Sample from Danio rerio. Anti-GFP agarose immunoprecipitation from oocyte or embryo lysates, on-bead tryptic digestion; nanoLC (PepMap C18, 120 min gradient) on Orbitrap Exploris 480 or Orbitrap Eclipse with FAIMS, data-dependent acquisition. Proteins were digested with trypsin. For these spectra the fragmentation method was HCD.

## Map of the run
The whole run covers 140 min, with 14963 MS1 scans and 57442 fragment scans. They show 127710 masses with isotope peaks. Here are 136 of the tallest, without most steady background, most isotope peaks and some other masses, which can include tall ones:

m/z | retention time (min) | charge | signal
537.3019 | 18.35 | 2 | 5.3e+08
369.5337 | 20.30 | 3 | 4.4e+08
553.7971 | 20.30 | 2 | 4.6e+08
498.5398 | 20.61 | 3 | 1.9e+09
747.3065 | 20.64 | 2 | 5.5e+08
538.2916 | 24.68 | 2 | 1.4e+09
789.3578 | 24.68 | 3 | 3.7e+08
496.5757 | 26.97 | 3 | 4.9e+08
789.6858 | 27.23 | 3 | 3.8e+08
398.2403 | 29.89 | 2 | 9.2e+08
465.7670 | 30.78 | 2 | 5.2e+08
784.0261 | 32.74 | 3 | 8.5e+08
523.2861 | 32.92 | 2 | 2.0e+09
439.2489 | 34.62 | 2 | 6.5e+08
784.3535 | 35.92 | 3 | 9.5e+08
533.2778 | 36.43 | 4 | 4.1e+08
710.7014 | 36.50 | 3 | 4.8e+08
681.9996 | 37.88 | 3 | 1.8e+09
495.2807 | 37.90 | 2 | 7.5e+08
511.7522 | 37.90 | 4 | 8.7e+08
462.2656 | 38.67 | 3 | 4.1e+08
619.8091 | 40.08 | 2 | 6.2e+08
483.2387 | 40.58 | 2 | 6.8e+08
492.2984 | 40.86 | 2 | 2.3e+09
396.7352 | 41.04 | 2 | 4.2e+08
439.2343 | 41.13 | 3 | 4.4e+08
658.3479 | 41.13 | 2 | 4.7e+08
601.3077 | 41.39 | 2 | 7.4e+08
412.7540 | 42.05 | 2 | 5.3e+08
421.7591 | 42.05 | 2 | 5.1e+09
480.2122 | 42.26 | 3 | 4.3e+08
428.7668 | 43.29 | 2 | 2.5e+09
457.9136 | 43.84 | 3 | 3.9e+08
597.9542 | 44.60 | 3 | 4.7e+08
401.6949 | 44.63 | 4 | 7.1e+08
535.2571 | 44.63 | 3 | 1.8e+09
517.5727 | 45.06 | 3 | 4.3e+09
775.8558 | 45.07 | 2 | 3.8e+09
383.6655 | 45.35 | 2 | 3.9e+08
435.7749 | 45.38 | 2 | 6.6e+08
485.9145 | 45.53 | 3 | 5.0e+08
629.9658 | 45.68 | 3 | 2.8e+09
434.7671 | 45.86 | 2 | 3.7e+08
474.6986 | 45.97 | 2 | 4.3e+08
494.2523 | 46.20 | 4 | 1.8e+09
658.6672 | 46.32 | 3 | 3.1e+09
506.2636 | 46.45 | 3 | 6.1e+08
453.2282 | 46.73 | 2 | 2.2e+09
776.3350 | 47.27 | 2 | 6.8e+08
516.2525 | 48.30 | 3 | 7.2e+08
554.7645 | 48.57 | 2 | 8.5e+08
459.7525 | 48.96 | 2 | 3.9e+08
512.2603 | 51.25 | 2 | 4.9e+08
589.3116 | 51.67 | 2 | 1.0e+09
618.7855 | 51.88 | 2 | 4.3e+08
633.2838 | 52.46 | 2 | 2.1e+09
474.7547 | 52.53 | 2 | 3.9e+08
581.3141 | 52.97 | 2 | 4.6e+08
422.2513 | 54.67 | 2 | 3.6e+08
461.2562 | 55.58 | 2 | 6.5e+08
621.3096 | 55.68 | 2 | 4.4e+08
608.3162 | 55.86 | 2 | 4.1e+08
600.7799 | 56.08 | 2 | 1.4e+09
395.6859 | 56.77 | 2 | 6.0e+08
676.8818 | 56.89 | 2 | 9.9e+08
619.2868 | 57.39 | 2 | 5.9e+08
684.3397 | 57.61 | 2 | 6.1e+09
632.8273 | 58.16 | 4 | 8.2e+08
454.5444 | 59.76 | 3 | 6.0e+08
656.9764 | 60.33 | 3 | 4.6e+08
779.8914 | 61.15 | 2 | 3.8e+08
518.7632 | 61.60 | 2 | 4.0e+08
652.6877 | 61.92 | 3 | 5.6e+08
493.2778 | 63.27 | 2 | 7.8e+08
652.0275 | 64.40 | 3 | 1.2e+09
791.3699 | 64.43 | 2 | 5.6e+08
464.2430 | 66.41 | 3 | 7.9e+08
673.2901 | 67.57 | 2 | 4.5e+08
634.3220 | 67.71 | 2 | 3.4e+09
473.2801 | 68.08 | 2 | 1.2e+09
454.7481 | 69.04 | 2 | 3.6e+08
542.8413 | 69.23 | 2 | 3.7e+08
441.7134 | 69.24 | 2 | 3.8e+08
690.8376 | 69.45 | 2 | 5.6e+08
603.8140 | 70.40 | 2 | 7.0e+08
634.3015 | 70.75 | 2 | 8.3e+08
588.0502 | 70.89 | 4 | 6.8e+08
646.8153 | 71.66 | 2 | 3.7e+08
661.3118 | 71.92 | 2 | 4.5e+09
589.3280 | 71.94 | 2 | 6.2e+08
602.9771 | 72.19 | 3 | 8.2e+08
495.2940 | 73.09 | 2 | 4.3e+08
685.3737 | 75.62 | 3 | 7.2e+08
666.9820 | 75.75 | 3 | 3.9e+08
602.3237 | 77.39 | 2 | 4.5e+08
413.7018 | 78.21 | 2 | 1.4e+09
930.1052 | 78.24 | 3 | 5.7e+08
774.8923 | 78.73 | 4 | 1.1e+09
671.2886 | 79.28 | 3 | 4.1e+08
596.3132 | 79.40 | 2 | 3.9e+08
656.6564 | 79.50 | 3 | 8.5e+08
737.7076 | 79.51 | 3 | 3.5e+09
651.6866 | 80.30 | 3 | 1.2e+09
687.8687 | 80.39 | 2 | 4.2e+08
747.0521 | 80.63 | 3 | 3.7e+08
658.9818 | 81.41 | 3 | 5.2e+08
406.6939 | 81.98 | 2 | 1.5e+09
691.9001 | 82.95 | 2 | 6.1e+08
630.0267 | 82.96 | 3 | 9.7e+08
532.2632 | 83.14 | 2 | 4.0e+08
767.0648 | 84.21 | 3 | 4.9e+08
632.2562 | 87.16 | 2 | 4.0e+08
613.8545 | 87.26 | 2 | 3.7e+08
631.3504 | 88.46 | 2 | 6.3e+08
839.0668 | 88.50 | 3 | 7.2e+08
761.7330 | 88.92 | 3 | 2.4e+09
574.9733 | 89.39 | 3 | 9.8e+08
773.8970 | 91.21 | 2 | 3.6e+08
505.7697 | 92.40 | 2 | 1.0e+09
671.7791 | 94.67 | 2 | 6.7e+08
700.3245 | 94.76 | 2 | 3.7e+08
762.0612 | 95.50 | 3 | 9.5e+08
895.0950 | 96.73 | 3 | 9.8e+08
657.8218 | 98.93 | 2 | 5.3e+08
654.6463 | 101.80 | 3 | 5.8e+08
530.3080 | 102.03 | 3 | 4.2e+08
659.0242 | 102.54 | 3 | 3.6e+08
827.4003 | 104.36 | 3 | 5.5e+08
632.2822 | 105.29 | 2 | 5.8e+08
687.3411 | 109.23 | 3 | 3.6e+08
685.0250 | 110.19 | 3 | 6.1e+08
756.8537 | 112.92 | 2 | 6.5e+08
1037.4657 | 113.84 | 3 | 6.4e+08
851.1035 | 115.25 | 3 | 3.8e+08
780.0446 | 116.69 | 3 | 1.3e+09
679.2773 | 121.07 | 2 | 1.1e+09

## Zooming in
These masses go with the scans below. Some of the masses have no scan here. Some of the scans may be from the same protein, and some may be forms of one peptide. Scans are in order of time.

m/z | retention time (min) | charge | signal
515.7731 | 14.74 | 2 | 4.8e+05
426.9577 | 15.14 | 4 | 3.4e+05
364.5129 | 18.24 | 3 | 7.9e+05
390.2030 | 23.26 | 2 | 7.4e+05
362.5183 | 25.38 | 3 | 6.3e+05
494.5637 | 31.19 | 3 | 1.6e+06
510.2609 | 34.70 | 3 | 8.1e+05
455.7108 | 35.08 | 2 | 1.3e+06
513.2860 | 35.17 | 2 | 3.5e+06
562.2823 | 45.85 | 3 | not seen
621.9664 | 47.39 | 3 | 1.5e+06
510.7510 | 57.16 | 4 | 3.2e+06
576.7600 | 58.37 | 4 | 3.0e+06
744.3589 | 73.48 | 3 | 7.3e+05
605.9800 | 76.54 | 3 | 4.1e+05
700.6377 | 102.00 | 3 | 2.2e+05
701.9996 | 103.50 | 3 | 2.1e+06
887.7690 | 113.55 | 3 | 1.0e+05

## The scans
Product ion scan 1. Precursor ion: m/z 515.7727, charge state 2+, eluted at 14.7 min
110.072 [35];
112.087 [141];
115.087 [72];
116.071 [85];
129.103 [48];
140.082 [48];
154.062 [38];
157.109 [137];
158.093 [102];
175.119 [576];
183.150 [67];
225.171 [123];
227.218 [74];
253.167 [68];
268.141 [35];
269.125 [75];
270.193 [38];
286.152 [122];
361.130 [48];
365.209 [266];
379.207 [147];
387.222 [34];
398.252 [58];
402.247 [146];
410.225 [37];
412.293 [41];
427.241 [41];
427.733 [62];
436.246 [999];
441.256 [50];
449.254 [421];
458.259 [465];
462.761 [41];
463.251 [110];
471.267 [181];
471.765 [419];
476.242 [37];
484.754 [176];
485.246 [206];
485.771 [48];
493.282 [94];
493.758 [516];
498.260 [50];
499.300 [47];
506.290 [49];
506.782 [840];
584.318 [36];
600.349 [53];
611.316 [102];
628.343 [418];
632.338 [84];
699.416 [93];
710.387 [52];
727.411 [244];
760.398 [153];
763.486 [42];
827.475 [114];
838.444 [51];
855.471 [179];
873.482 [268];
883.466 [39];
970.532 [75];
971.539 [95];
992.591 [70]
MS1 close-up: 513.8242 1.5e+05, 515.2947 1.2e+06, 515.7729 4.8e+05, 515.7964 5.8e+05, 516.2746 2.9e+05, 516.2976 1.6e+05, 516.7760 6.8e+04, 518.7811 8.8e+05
Suggested sequence: RLQTENNR, probability 0.75
Ions assigned:
m/z 175.12: y1 +R
m/z 270.19: b2 +RL
m/z 398.25: b3 +Q
m/z 499.30: b4 +T
m/z 628.34: b5 +E
m/z 157.11: y1-H2O
m/z 158.09: y1-NH3
m/z 253.17: b2-NH3
m/z 611.32: b5-NH3
m/z 600.35: a5
m/z 112.09: R-NH3 immonium

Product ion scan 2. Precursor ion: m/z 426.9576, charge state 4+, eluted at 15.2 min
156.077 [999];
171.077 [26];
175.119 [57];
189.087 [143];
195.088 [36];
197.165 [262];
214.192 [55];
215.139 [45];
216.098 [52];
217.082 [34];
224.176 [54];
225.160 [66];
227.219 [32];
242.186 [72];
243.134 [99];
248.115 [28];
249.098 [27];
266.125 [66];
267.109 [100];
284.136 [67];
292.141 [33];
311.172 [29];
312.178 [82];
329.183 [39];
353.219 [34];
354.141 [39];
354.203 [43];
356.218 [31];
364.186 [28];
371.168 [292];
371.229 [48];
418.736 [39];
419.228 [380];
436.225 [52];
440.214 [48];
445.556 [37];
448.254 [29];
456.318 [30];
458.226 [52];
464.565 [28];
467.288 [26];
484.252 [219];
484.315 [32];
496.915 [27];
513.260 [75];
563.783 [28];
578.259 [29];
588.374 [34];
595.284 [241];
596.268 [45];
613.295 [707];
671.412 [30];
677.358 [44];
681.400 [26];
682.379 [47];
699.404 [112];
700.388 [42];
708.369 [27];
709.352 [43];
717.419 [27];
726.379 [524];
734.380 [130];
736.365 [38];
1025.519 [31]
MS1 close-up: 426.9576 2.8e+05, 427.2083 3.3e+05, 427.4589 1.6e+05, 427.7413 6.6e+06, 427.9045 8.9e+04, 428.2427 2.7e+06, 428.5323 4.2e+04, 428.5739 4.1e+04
Suggested sequence: DTPGHATPGHGGATSSVR, probability 0.90
Ions assigned:
m/z 175.12: y1 +R
m/z 448.25: y4 +SSV
m/z 677.36: y7 +GAT
m/z 734.38: y8 +G
m/z 436.23: y9++ +H
m/z 1025.52: y11 +PG
m/z 513.26: y11++
m/z 563.78: y12++ +T
m/z 445.56: y14+++ +HA
m/z 464.57: y15+++ +G
m/z 496.92: y16+++ +P
m/z 217.08: b2 +DT
m/z 189.09: a2

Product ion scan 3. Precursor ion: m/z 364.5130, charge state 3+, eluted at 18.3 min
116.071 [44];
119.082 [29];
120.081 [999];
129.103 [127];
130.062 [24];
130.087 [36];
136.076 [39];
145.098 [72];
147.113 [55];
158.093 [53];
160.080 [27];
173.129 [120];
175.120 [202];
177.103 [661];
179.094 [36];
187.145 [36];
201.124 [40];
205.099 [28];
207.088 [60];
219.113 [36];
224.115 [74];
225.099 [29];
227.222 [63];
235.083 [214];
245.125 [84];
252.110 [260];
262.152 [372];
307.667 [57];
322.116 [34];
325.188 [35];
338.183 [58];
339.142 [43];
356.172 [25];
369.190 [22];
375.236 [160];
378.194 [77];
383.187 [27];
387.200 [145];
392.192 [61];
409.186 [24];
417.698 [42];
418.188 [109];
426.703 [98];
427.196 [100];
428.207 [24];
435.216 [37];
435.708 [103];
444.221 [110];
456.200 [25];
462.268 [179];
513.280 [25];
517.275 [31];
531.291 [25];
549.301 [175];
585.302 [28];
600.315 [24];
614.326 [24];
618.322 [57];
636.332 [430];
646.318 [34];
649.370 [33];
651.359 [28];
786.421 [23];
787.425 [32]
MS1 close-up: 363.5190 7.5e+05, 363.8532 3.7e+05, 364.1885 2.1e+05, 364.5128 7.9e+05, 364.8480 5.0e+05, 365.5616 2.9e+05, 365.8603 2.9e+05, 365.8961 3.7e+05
Suggested sequence: GFNHSSSLSR, probability 0.99
Ions assigned:
m/z 175.12: y1 +R
m/z 262.15: y2 +S
m/z 375.24: y3 +L
m/z 462.27: y4 +S
m/z 549.30: y5 +S
m/z 636.33: y6 +S
m/z 387.20: y7++ +H
m/z 444.22: y8++ +N
m/z 205.10: b2 +GF
m/z 456.20: b4 +NH
m/z 158.09: y1-NH3
m/z 245.13: y2-NH3
m/z 531.29: y5-H2O
m/z 618.32: y6-H2O
m/z 378.19: y7-H2O++
m/z 435.22: y8-H2O++
m/z 435.71: y8-NH3++
m/z 177.10: a2
m/z 428.21: a4
m/z 173.13: int SL-CO
m/z 201.12: int SL
m/z 207.09: int HS-H2O
m/z 224.12: int NH-CO
m/z 225.10: int HS
m/z 252.11: int NH
m/z 339.14: int NHS
m/z 120.08: F immonium

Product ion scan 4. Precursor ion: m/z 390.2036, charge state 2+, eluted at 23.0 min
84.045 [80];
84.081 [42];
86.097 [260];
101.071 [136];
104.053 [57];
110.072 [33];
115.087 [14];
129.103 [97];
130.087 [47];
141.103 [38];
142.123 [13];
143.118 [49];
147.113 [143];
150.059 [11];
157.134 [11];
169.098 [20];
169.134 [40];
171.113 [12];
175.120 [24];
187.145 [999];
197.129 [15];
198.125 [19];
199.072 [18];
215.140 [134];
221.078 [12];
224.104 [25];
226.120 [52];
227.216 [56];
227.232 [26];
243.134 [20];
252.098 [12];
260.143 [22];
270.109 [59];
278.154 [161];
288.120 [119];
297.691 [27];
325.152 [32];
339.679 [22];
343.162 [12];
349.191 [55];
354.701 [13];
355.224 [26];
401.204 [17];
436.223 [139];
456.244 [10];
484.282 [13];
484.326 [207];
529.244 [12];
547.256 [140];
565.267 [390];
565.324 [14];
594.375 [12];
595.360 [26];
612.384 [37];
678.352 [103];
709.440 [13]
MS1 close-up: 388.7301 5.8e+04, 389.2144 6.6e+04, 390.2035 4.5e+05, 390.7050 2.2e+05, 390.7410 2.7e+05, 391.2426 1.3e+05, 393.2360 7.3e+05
Suggested sequence: TLESAMK, probability 0.99
Ions assigned:
m/z 147.11: y1 +K
m/z 278.15: y2 +M
m/z 349.19: y3 +A
m/z 436.22: y4 +S
m/z 565.27: y5 +E
m/z 678.35: y6 +L
m/z 339.68: y6++
m/z 215.14: b2 +TL
m/z 129.10: y1-H2O
m/z 130.09: y1-NH3
m/z 260.14: y2-H2O
m/z 547.26: y5-H2O
m/z 197.13: b2-H2O
m/z 187.15: a2
m/z 243.13: int LE
m/z 270.11: int ESA-H2O
m/z 288.12: int ESA
m/z 401.20: int LESA
m/z 84.05: E-H2O immonium
m/z 84.08: K-NH3 immonium
m/z 86.10: L/I immonium
m/z 104.05: M immonium

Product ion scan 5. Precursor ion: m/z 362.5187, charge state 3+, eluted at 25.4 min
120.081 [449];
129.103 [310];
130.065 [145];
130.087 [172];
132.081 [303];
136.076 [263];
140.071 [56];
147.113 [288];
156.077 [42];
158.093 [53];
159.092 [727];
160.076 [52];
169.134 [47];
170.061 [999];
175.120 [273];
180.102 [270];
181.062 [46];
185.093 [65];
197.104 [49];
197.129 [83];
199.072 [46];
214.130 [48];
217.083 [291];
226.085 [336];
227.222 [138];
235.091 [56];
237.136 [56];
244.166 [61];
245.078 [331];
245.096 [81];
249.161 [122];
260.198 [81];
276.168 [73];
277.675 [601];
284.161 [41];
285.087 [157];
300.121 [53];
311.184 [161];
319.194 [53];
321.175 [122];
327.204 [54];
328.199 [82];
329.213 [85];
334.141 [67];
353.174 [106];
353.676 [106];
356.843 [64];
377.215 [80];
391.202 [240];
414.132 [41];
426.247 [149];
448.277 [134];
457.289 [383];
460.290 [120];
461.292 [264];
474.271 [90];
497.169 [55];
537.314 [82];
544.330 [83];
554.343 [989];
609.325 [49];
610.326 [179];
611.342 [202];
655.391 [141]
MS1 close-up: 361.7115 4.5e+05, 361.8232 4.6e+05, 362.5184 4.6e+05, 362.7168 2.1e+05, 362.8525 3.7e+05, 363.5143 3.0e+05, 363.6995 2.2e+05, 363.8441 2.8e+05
Suggested sequence: WDETPGRPK, probability 0.99
Ions assigned:
m/z 147.11: y1 +K
m/z 244.17: y2 +P
m/z 457.29: y4 +GR
m/z 554.34: y5 +P
m/z 277.68: y5++
m/z 655.39: y6 +T
m/z 328.20: y6++
m/z 129.10: y1-H2O
m/z 130.09: y1-NH3
m/z 537.31: y5-NH3
m/z 319.19: y6-H2O++
m/z 356.84: precursor-NH3+++
m/z 311.18: int PGR
m/z 159.09: W immonium

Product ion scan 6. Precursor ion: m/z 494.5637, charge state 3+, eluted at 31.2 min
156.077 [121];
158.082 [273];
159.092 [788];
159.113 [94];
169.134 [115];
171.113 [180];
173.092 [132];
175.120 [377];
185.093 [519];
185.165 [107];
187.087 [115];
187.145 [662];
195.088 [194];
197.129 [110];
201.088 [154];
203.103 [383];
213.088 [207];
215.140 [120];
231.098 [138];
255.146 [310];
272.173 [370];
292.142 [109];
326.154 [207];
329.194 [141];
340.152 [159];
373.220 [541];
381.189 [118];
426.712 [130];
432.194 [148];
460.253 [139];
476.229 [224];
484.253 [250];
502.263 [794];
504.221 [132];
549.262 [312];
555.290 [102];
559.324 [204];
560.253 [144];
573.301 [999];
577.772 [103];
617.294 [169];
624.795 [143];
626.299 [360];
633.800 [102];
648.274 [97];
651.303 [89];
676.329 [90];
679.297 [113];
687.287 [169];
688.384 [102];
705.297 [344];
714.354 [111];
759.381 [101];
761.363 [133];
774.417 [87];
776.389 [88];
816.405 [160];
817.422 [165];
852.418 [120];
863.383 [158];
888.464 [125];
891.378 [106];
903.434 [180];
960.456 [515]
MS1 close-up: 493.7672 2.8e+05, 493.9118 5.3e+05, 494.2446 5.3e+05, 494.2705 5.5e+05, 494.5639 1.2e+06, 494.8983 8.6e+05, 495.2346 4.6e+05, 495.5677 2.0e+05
Suggested sequence: ETPGHGSGWAETPR, probability 0.99
Ions assigned:
m/z 175.12: y1 +R
m/z 272.17: y2 +P
m/z 373.22: y3 +T
m/z 502.26: y4 +E
m/z 573.30: y5 +A
m/z 759.38: y6 +W
m/z 816.41: y7 +G
m/z 903.43: y8 +S
m/z 960.46: y9 +G
m/z 549.26: y10++ +H
m/z 577.77: y11++ +G
m/z 626.30: y12++ +P
m/z 231.10: b2 +ET
m/z 255.15: y2-NH3
m/z 484.25: y4-H2O
m/z 555.29: y5-H2O
m/z 617.29: y12-H2O++
m/z 213.09: b2-H2O
m/z 504.22: b5-H2O
m/z 648.27: b7-H2O
m/z 705.30: b8-H2O
m/z 891.38: b9-H2O
m/z 203.10: a2
m/z 173.09: int AE-CO
m/z 195.09: int GH
m/z 201.09: int AE
m/z 292.14: int PGH
m/z 159.09: W immonium

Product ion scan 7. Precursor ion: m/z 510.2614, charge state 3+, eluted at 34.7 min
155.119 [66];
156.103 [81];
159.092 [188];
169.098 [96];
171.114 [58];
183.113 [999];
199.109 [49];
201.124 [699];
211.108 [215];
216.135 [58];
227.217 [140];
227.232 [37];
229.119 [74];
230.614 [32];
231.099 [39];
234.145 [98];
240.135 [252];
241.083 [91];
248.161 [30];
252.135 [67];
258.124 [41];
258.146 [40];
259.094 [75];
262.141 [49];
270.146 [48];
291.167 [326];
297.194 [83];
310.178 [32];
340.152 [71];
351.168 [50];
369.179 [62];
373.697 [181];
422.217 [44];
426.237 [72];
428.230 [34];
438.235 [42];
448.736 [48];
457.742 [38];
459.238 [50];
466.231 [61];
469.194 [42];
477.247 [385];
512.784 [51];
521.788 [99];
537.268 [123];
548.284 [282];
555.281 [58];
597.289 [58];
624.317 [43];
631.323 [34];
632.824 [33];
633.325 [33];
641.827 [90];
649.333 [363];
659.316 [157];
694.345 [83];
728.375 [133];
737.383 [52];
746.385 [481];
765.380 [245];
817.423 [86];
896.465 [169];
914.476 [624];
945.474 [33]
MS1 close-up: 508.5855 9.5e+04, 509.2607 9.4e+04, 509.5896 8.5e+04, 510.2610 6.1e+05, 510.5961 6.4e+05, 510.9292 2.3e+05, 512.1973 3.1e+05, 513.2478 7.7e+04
Suggested sequence: EVEEKPAPTAWGSK, probability 0.99
Ions assigned:
m/z 234.15: y2 +SK
m/z 291.17: y3 +G
m/z 477.25: y4 +W
m/z 548.28: y5 +A
m/z 649.33: y6 +T
m/z 746.39: y7 +P
m/z 373.70: y7++
m/z 817.42: y8 +A
m/z 914.48: y9 +P
m/z 457.74: y9++
m/z 521.79: y10++ +K
m/z 229.12: b2 +EV
m/z 216.14: y2-H2O
m/z 459.24: y4-H2O
m/z 230.61: y4-NH3++
m/z 631.32: y6-H2O
m/z 728.38: y7-H2O
m/z 896.47: y9-H2O
m/z 448.74: y9-H2O++
m/z 512.78: y10-H2O++
m/z 641.83: y12-H2O++
m/z 211.11: b2-H2O
m/z 340.15: b3-H2O
m/z 469.19: b4-H2O
m/z 597.29: b5-H2O
m/z 694.35: b6-H2O
m/z 765.38: b7-H2O
m/z 201.12: a2
m/z 169.10: int PA
m/z 171.11: int PT-CO
m/z 199.11: int PT
m/z 231.10: int EE-CO
m/z 240.14: int EK-H2O
m/z 241.08: int EE-H2O
m/z 252.14: int APT-H2O
m/z 258.12: int AW
m/z 258.15: int EK
m/z 259.09: int EE
m/z 270.15: int APT
m/z 297.19: int KPA
m/z 426.24: int EKPA
m/z 438.24: int PAPTA
m/z 624.32: int PAPTAW
m/z 159.09: W immonium

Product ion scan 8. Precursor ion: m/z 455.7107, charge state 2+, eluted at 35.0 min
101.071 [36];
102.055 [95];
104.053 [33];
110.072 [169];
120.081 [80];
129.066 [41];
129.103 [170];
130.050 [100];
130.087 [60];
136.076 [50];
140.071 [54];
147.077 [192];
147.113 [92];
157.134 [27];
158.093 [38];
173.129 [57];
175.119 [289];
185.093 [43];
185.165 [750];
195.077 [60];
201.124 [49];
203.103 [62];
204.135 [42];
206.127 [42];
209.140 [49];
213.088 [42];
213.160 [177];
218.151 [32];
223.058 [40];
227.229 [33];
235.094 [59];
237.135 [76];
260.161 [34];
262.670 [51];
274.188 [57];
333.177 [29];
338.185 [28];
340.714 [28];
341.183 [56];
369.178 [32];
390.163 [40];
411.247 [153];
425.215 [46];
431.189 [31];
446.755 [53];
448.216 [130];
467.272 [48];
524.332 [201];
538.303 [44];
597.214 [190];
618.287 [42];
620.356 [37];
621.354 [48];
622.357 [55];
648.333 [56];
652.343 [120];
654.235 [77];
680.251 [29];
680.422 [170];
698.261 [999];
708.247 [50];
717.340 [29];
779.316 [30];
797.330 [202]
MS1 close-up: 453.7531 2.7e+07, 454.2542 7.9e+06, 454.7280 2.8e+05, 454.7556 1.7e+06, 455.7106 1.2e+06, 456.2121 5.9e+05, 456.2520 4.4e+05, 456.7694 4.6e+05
Suggested sequence: IVTC[+45.9877]GTDR, probability 0.90
Ions assigned:
m/z 175.12: y1 +R
m/z 448.22: y4 +GTD
m/z 597.21: y5 +C[+45.9877]
m/z 698.26: y6 +T
m/z 797.33: y7 +V
m/z 213.16: b2 +IV
m/z 158.09: y1-NH3
m/z 431.19: y4-NH3
m/z 680.25: y6-H2O
m/z 779.32: y7-H2O
m/z 390.16: y7-H2O++
m/z 185.17: a2
m/z 173.13: int VT-CO
m/z 201.12: int VT

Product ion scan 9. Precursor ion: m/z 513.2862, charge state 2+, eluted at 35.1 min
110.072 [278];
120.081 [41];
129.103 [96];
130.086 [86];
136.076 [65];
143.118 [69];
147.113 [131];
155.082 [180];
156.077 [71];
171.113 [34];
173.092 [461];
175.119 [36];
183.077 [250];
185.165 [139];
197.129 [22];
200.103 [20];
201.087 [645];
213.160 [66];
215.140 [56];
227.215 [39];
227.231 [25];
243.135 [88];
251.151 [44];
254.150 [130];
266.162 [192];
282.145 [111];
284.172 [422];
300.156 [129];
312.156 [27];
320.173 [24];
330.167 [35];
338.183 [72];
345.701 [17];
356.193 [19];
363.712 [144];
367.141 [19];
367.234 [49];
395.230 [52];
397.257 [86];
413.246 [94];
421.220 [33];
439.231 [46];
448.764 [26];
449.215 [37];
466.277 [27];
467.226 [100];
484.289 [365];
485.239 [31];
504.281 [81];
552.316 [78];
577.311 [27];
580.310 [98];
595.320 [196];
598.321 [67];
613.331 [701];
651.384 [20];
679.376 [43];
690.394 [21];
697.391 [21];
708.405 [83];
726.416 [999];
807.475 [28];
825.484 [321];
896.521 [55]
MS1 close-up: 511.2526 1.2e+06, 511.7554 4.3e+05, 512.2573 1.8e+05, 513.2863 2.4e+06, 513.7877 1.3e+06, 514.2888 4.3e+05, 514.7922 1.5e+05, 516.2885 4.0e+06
Suggested sequence: EAVLESLHK, probability 0.99
Ions assigned:
m/z 147.11: y1 +K
m/z 284.17: y2 +H
m/z 397.26: y3 +L
m/z 484.29: y4 +S
m/z 613.33: y5 +E
m/z 726.42: y6 +L
m/z 363.71: y6++
m/z 825.48: y7 +V
m/z 896.52: y8 +A
m/z 448.76: y8++
m/z 201.09: b2 +EA
m/z 300.16: b3 +V
m/z 129.10: y1-H2O
m/z 130.09: y1-NH3
m/z 266.16: y2-H2O
m/z 466.28: y4-H2O
m/z 595.32: y5-H2O
m/z 708.41: y6-H2O
m/z 807.48: y7-H2O
m/z 183.08: b2-H2O
m/z 282.15: b3-H2O
m/z 395.23: b4-H2O
m/z 173.09: a2
m/z 504.28: precursor-H2O++
m/z 143.12: int AV-CO
m/z 171.11: int AV
m/z 185.17: int VL-CO
m/z 213.16: int VL
m/z 215.14: int LE-CO
m/z 243.14: int LE
m/z 251.15: int LH
m/z 312.16: int LES-H2O
m/z 320.17: int SLH-H2O
m/z 330.17: int LES
m/z 338.18: int SLH
m/z 467.23: int ESLH
m/z 110.07: H immonium

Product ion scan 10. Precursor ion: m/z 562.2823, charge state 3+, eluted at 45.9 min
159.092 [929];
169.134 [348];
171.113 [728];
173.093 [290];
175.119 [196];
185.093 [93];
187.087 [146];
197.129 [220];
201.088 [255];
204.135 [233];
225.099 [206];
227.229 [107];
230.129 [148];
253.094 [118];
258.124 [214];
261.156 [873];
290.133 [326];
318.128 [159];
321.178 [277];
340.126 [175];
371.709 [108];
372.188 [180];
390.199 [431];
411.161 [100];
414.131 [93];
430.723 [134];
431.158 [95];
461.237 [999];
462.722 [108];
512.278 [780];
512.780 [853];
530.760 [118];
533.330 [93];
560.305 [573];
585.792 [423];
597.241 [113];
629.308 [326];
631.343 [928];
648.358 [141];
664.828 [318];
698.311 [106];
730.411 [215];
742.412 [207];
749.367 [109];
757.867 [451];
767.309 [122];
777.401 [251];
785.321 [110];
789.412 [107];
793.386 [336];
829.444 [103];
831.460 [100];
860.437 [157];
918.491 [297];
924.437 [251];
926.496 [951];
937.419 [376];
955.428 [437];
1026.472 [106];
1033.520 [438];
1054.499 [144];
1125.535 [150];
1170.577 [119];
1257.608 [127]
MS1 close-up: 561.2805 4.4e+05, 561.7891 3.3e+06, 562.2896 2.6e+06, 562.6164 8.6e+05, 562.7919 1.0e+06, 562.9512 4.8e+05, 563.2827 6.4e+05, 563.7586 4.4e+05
Suggested sequence: VAWASHDSTVAVAEGGK, probability 0.99
Ions assigned:
m/z 204.14: y2 +GK
m/z 261.16: y3 +G
m/z 390.20: y4 +E
m/z 461.24: y5 +A
m/z 560.31: y6 +V
m/z 631.34: y7 +A
m/z 730.41: y8 +V
m/z 831.46: y9 +T
m/z 918.49: y10 +S
m/z 1033.52: y11 +D
m/z 1170.58: y12 +H
m/z 585.79: y12++
m/z 1257.61: y13 +S
m/z 629.31: y13++
m/z 664.83: y14++ +A
m/z 757.87: y15++ +W
m/z 793.39: y16++ +A
m/z 171.11: b2 +VA
m/z 955.43: b9
m/z 1054.50: b10 +V
m/z 1125.54: b11 +A
m/z 372.19: y4-H2O
m/z 187.09: y4-NH3++
m/z 937.42: b9-H2O
m/z 173.09: int AE-CO
m/z 201.09: int AE
m/z 225.10: int SH
m/z 230.13: int AW-CO
m/z 253.09: int HD
m/z 258.12: int AW
m/z 340.13: int SHD
m/z 411.16: int ASHD
m/z 159.09: W immonium

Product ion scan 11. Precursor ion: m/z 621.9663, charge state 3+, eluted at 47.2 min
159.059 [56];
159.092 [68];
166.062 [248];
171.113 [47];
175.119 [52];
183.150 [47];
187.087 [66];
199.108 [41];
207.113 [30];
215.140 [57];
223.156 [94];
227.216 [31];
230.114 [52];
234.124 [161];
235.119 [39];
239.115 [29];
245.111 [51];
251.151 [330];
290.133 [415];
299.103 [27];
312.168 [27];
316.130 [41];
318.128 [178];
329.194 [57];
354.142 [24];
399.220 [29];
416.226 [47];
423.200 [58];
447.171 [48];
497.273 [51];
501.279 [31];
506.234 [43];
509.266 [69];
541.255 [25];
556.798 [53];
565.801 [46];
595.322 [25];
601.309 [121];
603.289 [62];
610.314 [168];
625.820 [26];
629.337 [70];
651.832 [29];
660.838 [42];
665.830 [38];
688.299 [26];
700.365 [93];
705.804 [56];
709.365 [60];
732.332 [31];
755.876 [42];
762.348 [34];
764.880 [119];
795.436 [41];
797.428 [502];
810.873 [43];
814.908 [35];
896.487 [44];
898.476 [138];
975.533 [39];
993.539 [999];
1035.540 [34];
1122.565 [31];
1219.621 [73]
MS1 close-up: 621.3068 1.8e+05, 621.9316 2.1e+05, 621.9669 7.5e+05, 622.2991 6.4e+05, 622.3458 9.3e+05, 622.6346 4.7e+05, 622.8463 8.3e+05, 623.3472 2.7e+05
Suggested sequence: MWEPTPSHTPAGAATPGR, probability 0.99
Ions assigned:
m/z 175.12: y1 +R
m/z 329.19: y3 +PG
m/z 501.28: y5 +AT
m/z 629.34: y7 +GA
m/z 797.43: y9 +PA
m/z 399.22: y9++
m/z 898.48: y10 +T
m/z 1035.54: y11 +H
m/z 1122.57: y12 +S
m/z 1219.62: y13 +P
m/z 610.31: y13++
m/z 660.84: y14++ +T
m/z 709.37: y15++ +P
m/z 318.13: b2 +MW
m/z 447.17: b3 +E
m/z 312.17: y3-NH3
m/z 207.11: y4-NH3++
m/z 509.27: y11-H2O++
m/z 601.31: y13-H2O++
m/z 651.83: y14-H2O++
m/z 764.88: y16-H2O++
m/z 290.13: a2
m/z 171.11: int PT-CO
m/z 199.11: int PT
m/z 239.12: int HT
m/z 316.13: int WE
m/z 423.20: int TPSH
m/z 159.09: W immonium
Apparently also in the isolation window: IHPTSIISGYR/2 at m/z 622.34, with b2 251.15, y5 595.32, y7 795.44, y8 896.49, y9 993.54

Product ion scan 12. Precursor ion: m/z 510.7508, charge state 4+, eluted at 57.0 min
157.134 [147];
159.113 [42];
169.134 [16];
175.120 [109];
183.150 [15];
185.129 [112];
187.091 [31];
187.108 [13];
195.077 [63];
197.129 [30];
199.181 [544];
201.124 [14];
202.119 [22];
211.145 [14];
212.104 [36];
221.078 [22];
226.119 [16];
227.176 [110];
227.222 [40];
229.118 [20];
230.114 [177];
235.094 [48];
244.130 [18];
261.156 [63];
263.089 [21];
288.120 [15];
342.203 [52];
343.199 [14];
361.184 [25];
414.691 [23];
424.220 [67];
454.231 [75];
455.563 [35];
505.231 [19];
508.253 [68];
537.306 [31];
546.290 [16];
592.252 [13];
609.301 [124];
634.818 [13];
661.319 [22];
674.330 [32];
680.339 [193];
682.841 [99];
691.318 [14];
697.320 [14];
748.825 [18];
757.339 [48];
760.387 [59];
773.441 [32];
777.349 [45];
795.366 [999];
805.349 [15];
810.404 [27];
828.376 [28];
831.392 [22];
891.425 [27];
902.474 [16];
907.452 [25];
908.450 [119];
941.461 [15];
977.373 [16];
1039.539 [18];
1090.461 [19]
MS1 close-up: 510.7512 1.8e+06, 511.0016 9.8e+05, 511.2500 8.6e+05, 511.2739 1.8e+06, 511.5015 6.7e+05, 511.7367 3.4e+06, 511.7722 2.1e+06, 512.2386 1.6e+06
Suggested sequence: TQIALC[+45.9877]PNNHEVHIYNK, probability 0.90
Ions assigned:
m/z 261.16: y2 +NK
m/z 424.22: y3 +Y
m/z 537.31: y4 +I
m/z 773.44: y6 +VH
m/z 902.47: y7 +E
m/z 1039.54: y8 +H
m/z 682.84: y11++ +PNN
m/z 455.56: y11+++
m/z 757.34: y12++ +C[+45.9877]
m/z 505.23: y12+++
m/z 230.11: b2 +TQ
m/z 343.20: b3 +I
m/z 244.13: y2-NH3
m/z 674.33: y11-NH3++
m/z 748.83: y12-NH3++
m/z 212.10: b2-H2O
m/z 202.12: a2

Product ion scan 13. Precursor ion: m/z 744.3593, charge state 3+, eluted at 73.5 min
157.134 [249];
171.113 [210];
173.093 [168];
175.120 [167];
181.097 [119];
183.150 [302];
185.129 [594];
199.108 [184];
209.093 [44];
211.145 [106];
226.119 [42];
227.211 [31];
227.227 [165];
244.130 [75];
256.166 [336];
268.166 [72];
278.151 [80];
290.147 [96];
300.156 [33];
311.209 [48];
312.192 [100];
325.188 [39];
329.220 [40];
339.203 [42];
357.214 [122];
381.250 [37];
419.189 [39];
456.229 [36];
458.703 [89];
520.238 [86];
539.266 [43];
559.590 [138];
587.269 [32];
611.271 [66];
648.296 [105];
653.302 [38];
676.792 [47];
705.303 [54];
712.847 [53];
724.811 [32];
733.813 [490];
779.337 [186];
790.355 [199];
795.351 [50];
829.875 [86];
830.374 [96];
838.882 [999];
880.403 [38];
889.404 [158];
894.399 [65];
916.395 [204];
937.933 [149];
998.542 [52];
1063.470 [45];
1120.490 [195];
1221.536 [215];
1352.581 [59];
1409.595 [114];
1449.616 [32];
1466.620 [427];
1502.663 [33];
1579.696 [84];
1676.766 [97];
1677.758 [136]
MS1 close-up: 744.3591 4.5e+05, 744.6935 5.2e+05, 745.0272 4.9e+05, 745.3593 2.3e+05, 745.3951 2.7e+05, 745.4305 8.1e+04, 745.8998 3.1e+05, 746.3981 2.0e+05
Suggested sequence: LAATPTPIGGMTGFHMQTEDR, probability 0.99
Ions assigned:
m/z 175.12: y1 +R
m/z 290.15: y2 +D
m/z 419.19: y3 +E
m/z 520.24: y4 +T
m/z 648.30: y5 +Q
m/z 779.34: y6 +M
m/z 916.40: y7 +H
m/z 458.70: y7++
m/z 1063.47: y8 +F
m/z 1120.49: y9 +G
m/z 1221.54: y10 +T
m/z 611.27: y10++
m/z 1352.58: y11 +M
m/z 676.79: y11++
m/z 1409.60: y12 +G
m/z 705.30: y12++
m/z 1466.62: y13 +G
m/z 733.81: y13++
m/z 1579.70: y14 +I
m/z 790.36: y14++
m/z 1676.77: y15 +P
m/z 838.88: y15++
m/z 889.40: y16++ +T
m/z 937.93: y17++ +P
m/z 185.13: b2 +LA
m/z 256.17: b3 +A
m/z 357.21: b4 +T
m/z 724.81: y13-H2O++
m/z 829.88: y15-H2O++
m/z 830.37: y15-NH3++
m/z 880.40: y16-H2O++
m/z 339.20: b4-H2O
m/z 157.13: a2
m/z 329.22: a4
m/z 171.11: int IG
m/z 173.09: int AT
m/z 181.10: int TP-H2O
m/z 183.15: int PI-CO
m/z 199.11: int TP
m/z 211.15: int PI
m/z 226.12: int AAT-H2O
m/z 244.13: int AAT
m/z 268.17: int PIG
m/z 300.16: int TPT
m/z 312.19: int TPI
m/z 325.19: int PIGG
m/z 456.23: int PIGGM
m/z 1677.76: y15 13C

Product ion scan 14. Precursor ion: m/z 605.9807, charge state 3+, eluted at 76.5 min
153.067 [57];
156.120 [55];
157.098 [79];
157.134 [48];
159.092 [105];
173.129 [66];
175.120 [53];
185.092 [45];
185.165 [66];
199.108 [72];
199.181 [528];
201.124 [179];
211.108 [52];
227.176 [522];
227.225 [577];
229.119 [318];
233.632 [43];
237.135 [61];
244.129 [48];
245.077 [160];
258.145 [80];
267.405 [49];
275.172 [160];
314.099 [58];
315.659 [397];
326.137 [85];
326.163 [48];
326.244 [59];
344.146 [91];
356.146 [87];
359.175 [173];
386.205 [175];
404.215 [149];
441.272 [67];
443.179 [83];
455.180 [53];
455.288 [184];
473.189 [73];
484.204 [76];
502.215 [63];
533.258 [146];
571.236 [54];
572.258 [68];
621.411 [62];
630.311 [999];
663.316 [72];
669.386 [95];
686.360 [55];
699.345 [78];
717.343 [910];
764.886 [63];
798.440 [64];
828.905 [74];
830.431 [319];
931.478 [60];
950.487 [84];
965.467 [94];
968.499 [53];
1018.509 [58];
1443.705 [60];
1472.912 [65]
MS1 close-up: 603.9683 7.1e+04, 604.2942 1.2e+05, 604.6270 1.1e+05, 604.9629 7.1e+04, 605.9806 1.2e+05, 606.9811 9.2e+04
Suggested sequence: LLVEVDESTLSPEEQK, probability 0.99
Ions assigned:
m/z 275.17: y2 +QK
m/z 404.22: y3 +E
m/z 533.26: y4 +E
m/z 630.31: y5 +P
m/z 315.66: y5++
m/z 717.34: y6 +S
m/z 359.18: y6++
m/z 830.43: y7 +L
m/z 931.48: y8 +T
m/z 1018.51: y9 +S
m/z 227.18: b2 +LL
m/z 326.24: b3 +V
m/z 455.29: b4 +E
m/z 669.39: b6 +VD
m/z 258.15: y2-NH3
m/z 386.21: y3-H2O
m/z 968.50: b9-H2O
m/z 199.18: a2
m/z 157.10: int SP-CO
m/z 173.13: int LS-CO
m/z 185.09: int SP
m/z 201.12: int LS
m/z 211.11: int VE-H2O
m/z 229.12: int VE
m/z 245.08: int DE
m/z 326.14: int EVD-H2O
m/z 344.15: int EVD
m/z 356.15: int PEE
m/z 441.27: int LVEV
m/z 443.18: int SPEE
m/z 473.19: int EVDE
m/z 484.20: int PEEQ

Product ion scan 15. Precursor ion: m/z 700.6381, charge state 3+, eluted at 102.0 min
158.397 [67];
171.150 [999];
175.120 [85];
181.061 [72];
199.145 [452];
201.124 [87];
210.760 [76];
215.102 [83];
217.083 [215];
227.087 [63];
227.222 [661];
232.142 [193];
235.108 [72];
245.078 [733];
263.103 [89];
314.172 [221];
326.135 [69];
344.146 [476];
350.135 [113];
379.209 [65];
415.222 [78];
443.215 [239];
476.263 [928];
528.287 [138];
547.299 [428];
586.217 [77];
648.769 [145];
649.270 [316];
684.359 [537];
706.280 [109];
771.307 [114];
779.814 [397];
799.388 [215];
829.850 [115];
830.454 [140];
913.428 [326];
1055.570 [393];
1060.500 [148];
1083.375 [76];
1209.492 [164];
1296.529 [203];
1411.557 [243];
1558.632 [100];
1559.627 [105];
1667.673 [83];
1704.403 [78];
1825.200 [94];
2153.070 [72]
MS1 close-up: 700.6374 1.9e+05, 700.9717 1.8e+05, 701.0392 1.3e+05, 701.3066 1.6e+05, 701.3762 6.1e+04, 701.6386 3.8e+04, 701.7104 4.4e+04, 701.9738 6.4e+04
Suggested sequence: VVDEVFDSC[+45.9877]FNDHAPFGR, probability 0.90
Ions assigned:
m/z 175.12: y1 +R
m/z 232.14: y2 +G
m/z 379.21: y3 +F
m/z 476.26: y4 +P
m/z 547.30: y5 +A
m/z 684.36: y6 +H
m/z 799.39: y7 +D
m/z 913.43: y8 +N
m/z 1060.50: y9 +F
m/z 1209.49: y10 +C[+45.9877]
m/z 1296.53: y11 +S
m/z 648.77: y11++
m/z 1411.56: y12 +D
m/z 706.28: y12++
m/z 1558.63: y13 +F
m/z 779.81: y13++
m/z 199.15: b2 +VV
m/z 314.17: b3 +D
m/z 443.22: b4 +E
m/z 771.31: y13-NH3++
m/z 171.15: a2
m/z 415.22: a4
m/z 215.10: int VD
m/z 217.08: int DE-CO
m/z 235.11: int FD-CO
m/z 245.08: int DE
m/z 263.10: int FD
m/z 326.14: int VDE-H2O
m/z 344.15: int VDE
m/z 350.14: int FDS
m/z 1559.63: y13 13C

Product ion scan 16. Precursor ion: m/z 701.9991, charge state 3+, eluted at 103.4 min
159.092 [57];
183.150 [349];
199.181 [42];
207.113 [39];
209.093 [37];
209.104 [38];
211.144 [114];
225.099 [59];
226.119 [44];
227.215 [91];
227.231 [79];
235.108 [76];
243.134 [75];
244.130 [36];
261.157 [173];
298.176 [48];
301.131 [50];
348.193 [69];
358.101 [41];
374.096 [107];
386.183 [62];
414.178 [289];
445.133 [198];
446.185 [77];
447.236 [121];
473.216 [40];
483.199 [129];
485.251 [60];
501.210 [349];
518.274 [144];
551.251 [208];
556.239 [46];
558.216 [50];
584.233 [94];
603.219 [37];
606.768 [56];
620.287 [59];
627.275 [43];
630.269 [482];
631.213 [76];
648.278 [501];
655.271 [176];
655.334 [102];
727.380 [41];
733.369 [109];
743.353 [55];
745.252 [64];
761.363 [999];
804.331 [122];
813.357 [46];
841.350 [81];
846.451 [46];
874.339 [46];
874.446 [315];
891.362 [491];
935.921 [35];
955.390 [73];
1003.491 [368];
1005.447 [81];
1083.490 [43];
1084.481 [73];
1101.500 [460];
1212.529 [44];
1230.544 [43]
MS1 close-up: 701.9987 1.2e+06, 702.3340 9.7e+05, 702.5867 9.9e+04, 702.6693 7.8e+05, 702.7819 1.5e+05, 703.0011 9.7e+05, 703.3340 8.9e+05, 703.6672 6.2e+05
Suggested sequence: [+42.0106]-AYHSFLLEPISC[+45.9877]HAWNK, probability 0.90
Ions assigned:
m/z 261.16: y2 +NK
m/z 447.24: y3 +W
m/z 518.27: y4 +A
m/z 655.33: y5 +H
m/z 804.33: y6 +C[+45.9877]
m/z 891.36: y7 +S
m/z 446.19: y7++
m/z 1101.50: y9 +PI
m/z 551.25: y9++
m/z 1230.54: y10 +E
m/z 414.18: b3 +[+42.0106]-AYH
m/z 501.21: b4 +S
m/z 648.28: b5 +F
m/z 761.36: b6 +L
m/z 874.45: b7 +L
m/z 1003.49: b8 +E
m/z 244.13: y2-NH3
m/z 874.34: y7-NH3
m/z 1083.49: y9-H2O
m/z 1084.48: y9-NH3
m/z 1212.53: y10-H2O
m/z 606.77: y10-H2O++
m/z 483.20: b4-H2O
m/z 630.27: b5-H2O
m/z 743.35: b6-H2O
m/z 386.18: a3
m/z 473.22: a4
m/z 620.29: a5
m/z 733.37: a6
m/z 846.45: a7
m/z 183.15: int PI-CO
m/z 207.11: int SF-CO
m/z 209.10: int HA
m/z 211.14: int PI
m/z 225.10: int HS
m/z 235.11: int SF
m/z 243.13: int LE
m/z 298.18: int PIS
m/z 301.13: int YH
m/z 348.19: int SFL
m/z 358.10: int C[+45.9877]HA
m/z 374.10: int SC[+45.9877]H
m/z 445.13: int SC[+45.9877]HA
m/z 485.25: int HSFL
m/z 584.23: int PISC[+45.9877]H
m/z 655.27: int PISC[+45.9877]HA
m/z 159.09: W immonium

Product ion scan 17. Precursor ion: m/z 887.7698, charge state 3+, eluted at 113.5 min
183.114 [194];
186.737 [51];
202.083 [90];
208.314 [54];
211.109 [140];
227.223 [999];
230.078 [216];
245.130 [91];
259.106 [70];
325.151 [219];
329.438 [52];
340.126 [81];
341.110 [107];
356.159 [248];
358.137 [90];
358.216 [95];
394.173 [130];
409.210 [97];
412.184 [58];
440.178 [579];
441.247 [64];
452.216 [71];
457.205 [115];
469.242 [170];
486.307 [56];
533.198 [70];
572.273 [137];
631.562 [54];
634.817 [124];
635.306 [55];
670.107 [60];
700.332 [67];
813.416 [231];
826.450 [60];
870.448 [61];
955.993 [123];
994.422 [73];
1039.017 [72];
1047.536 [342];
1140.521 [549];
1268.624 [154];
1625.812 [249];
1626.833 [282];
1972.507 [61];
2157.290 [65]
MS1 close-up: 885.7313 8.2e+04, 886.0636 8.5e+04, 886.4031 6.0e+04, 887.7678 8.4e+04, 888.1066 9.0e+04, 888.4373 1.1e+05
Suggested sequence: (pyro)-QVNDQPSGNLPFLKPDDIQYFDK, probability 0.99
Ions assigned:
m/z 409.21: y3 +FDK
m/z 572.27: y4 +Y
m/z 700.33: y5 +Q
m/z 813.42: y6 +I
m/z 1140.52: y9 +PDD
m/z 1268.62: y10 +K
m/z 634.82: y10++
m/z 1625.81: y13 +PFL
m/z 1047.54: y18++
m/z 211.11: b2 +(pyro)-QV
m/z 325.15: b3 +N
m/z 440.18: b4 +D
m/z 1039.02: y18-NH3++
m/z 183.11: a2
m/z 412.18: a4
m/z 202.08: int ND-CO
m/z 230.08: int ND
m/z 245.13: int PF
m/z 259.11: int SGN
m/z 356.16: int PSGN
m/z 358.14: int NDQ
m/z 358.22: int LPF
m/z 457.21: int VNDQ
m/z 469.24: int PSGNL
m/z 486.31: int PFLK

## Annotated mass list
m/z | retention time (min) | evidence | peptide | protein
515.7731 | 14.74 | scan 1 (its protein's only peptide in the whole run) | RLQTENNR (uncertain) | cep78, if the peptide is right (rests on one peptide)
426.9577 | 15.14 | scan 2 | DTPGHATPGHGGATSSVR | sf3b1
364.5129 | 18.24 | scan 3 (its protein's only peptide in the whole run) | GFNHSSSLSR | si:ch211-198a12.6 (rests on one peptide)
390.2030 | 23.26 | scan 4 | TLESAMK | arpc1b
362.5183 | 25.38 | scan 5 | WDETPGRPK | sf3b1
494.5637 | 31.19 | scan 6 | ETPGHGSGWAETPR | sf3b1
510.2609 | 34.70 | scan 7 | EVEEKPAPTAWGSK | arpc1b
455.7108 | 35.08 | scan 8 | IVTC[+45.9877]GTDR | arpc1b
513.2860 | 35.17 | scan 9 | EAVLESLHK | arpc1b
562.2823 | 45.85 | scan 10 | VAWASHDSTVAVAEGGK | arpc1b
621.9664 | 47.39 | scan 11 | MWEPTPSHTPAGAATPGR | sf3b1
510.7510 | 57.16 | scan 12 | TQIALC[+45.9877]PNNHEVHIYNK | arpc1b
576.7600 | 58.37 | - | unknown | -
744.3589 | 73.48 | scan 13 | LAATPTPIGGMTGFHMQTEDR | sf3b1
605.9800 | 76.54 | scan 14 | LLVEVDESTLSPEEQK | sf3b1
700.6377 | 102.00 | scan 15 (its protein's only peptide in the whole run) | VVDEVFDSC[+45.9877]FNDHAPFGR | atp23 (rests on one peptide)
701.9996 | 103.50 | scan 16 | [+42.0106]-AYHSFLLEPISC[+45.9877]HAWNK | arpc1b
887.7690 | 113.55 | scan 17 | (pyro)-QVNDQPSGNLPFLKPDDIQYFDK | sf3b1

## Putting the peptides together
- Scans 2, 5, 6, 11, 13, 14 and 17: 7 peptides of Splicing factor 3B subunit 1 (sf3b1, F1QQZ1). These scans cover residues 244-252, 265-300, 313-326, 442-462 and 466-504 of its 1315 residues.
- Scans 4, 7, 8, 9, 10, 12 and 16: 7 peptides of Actin-related protein 2/3 complex subunit (arpc1b, Q7T372). These scans cover residues 2-18, 21-37, 67-74, 175-188, 217-233, 315-323 and 358-364 of its 369 residues.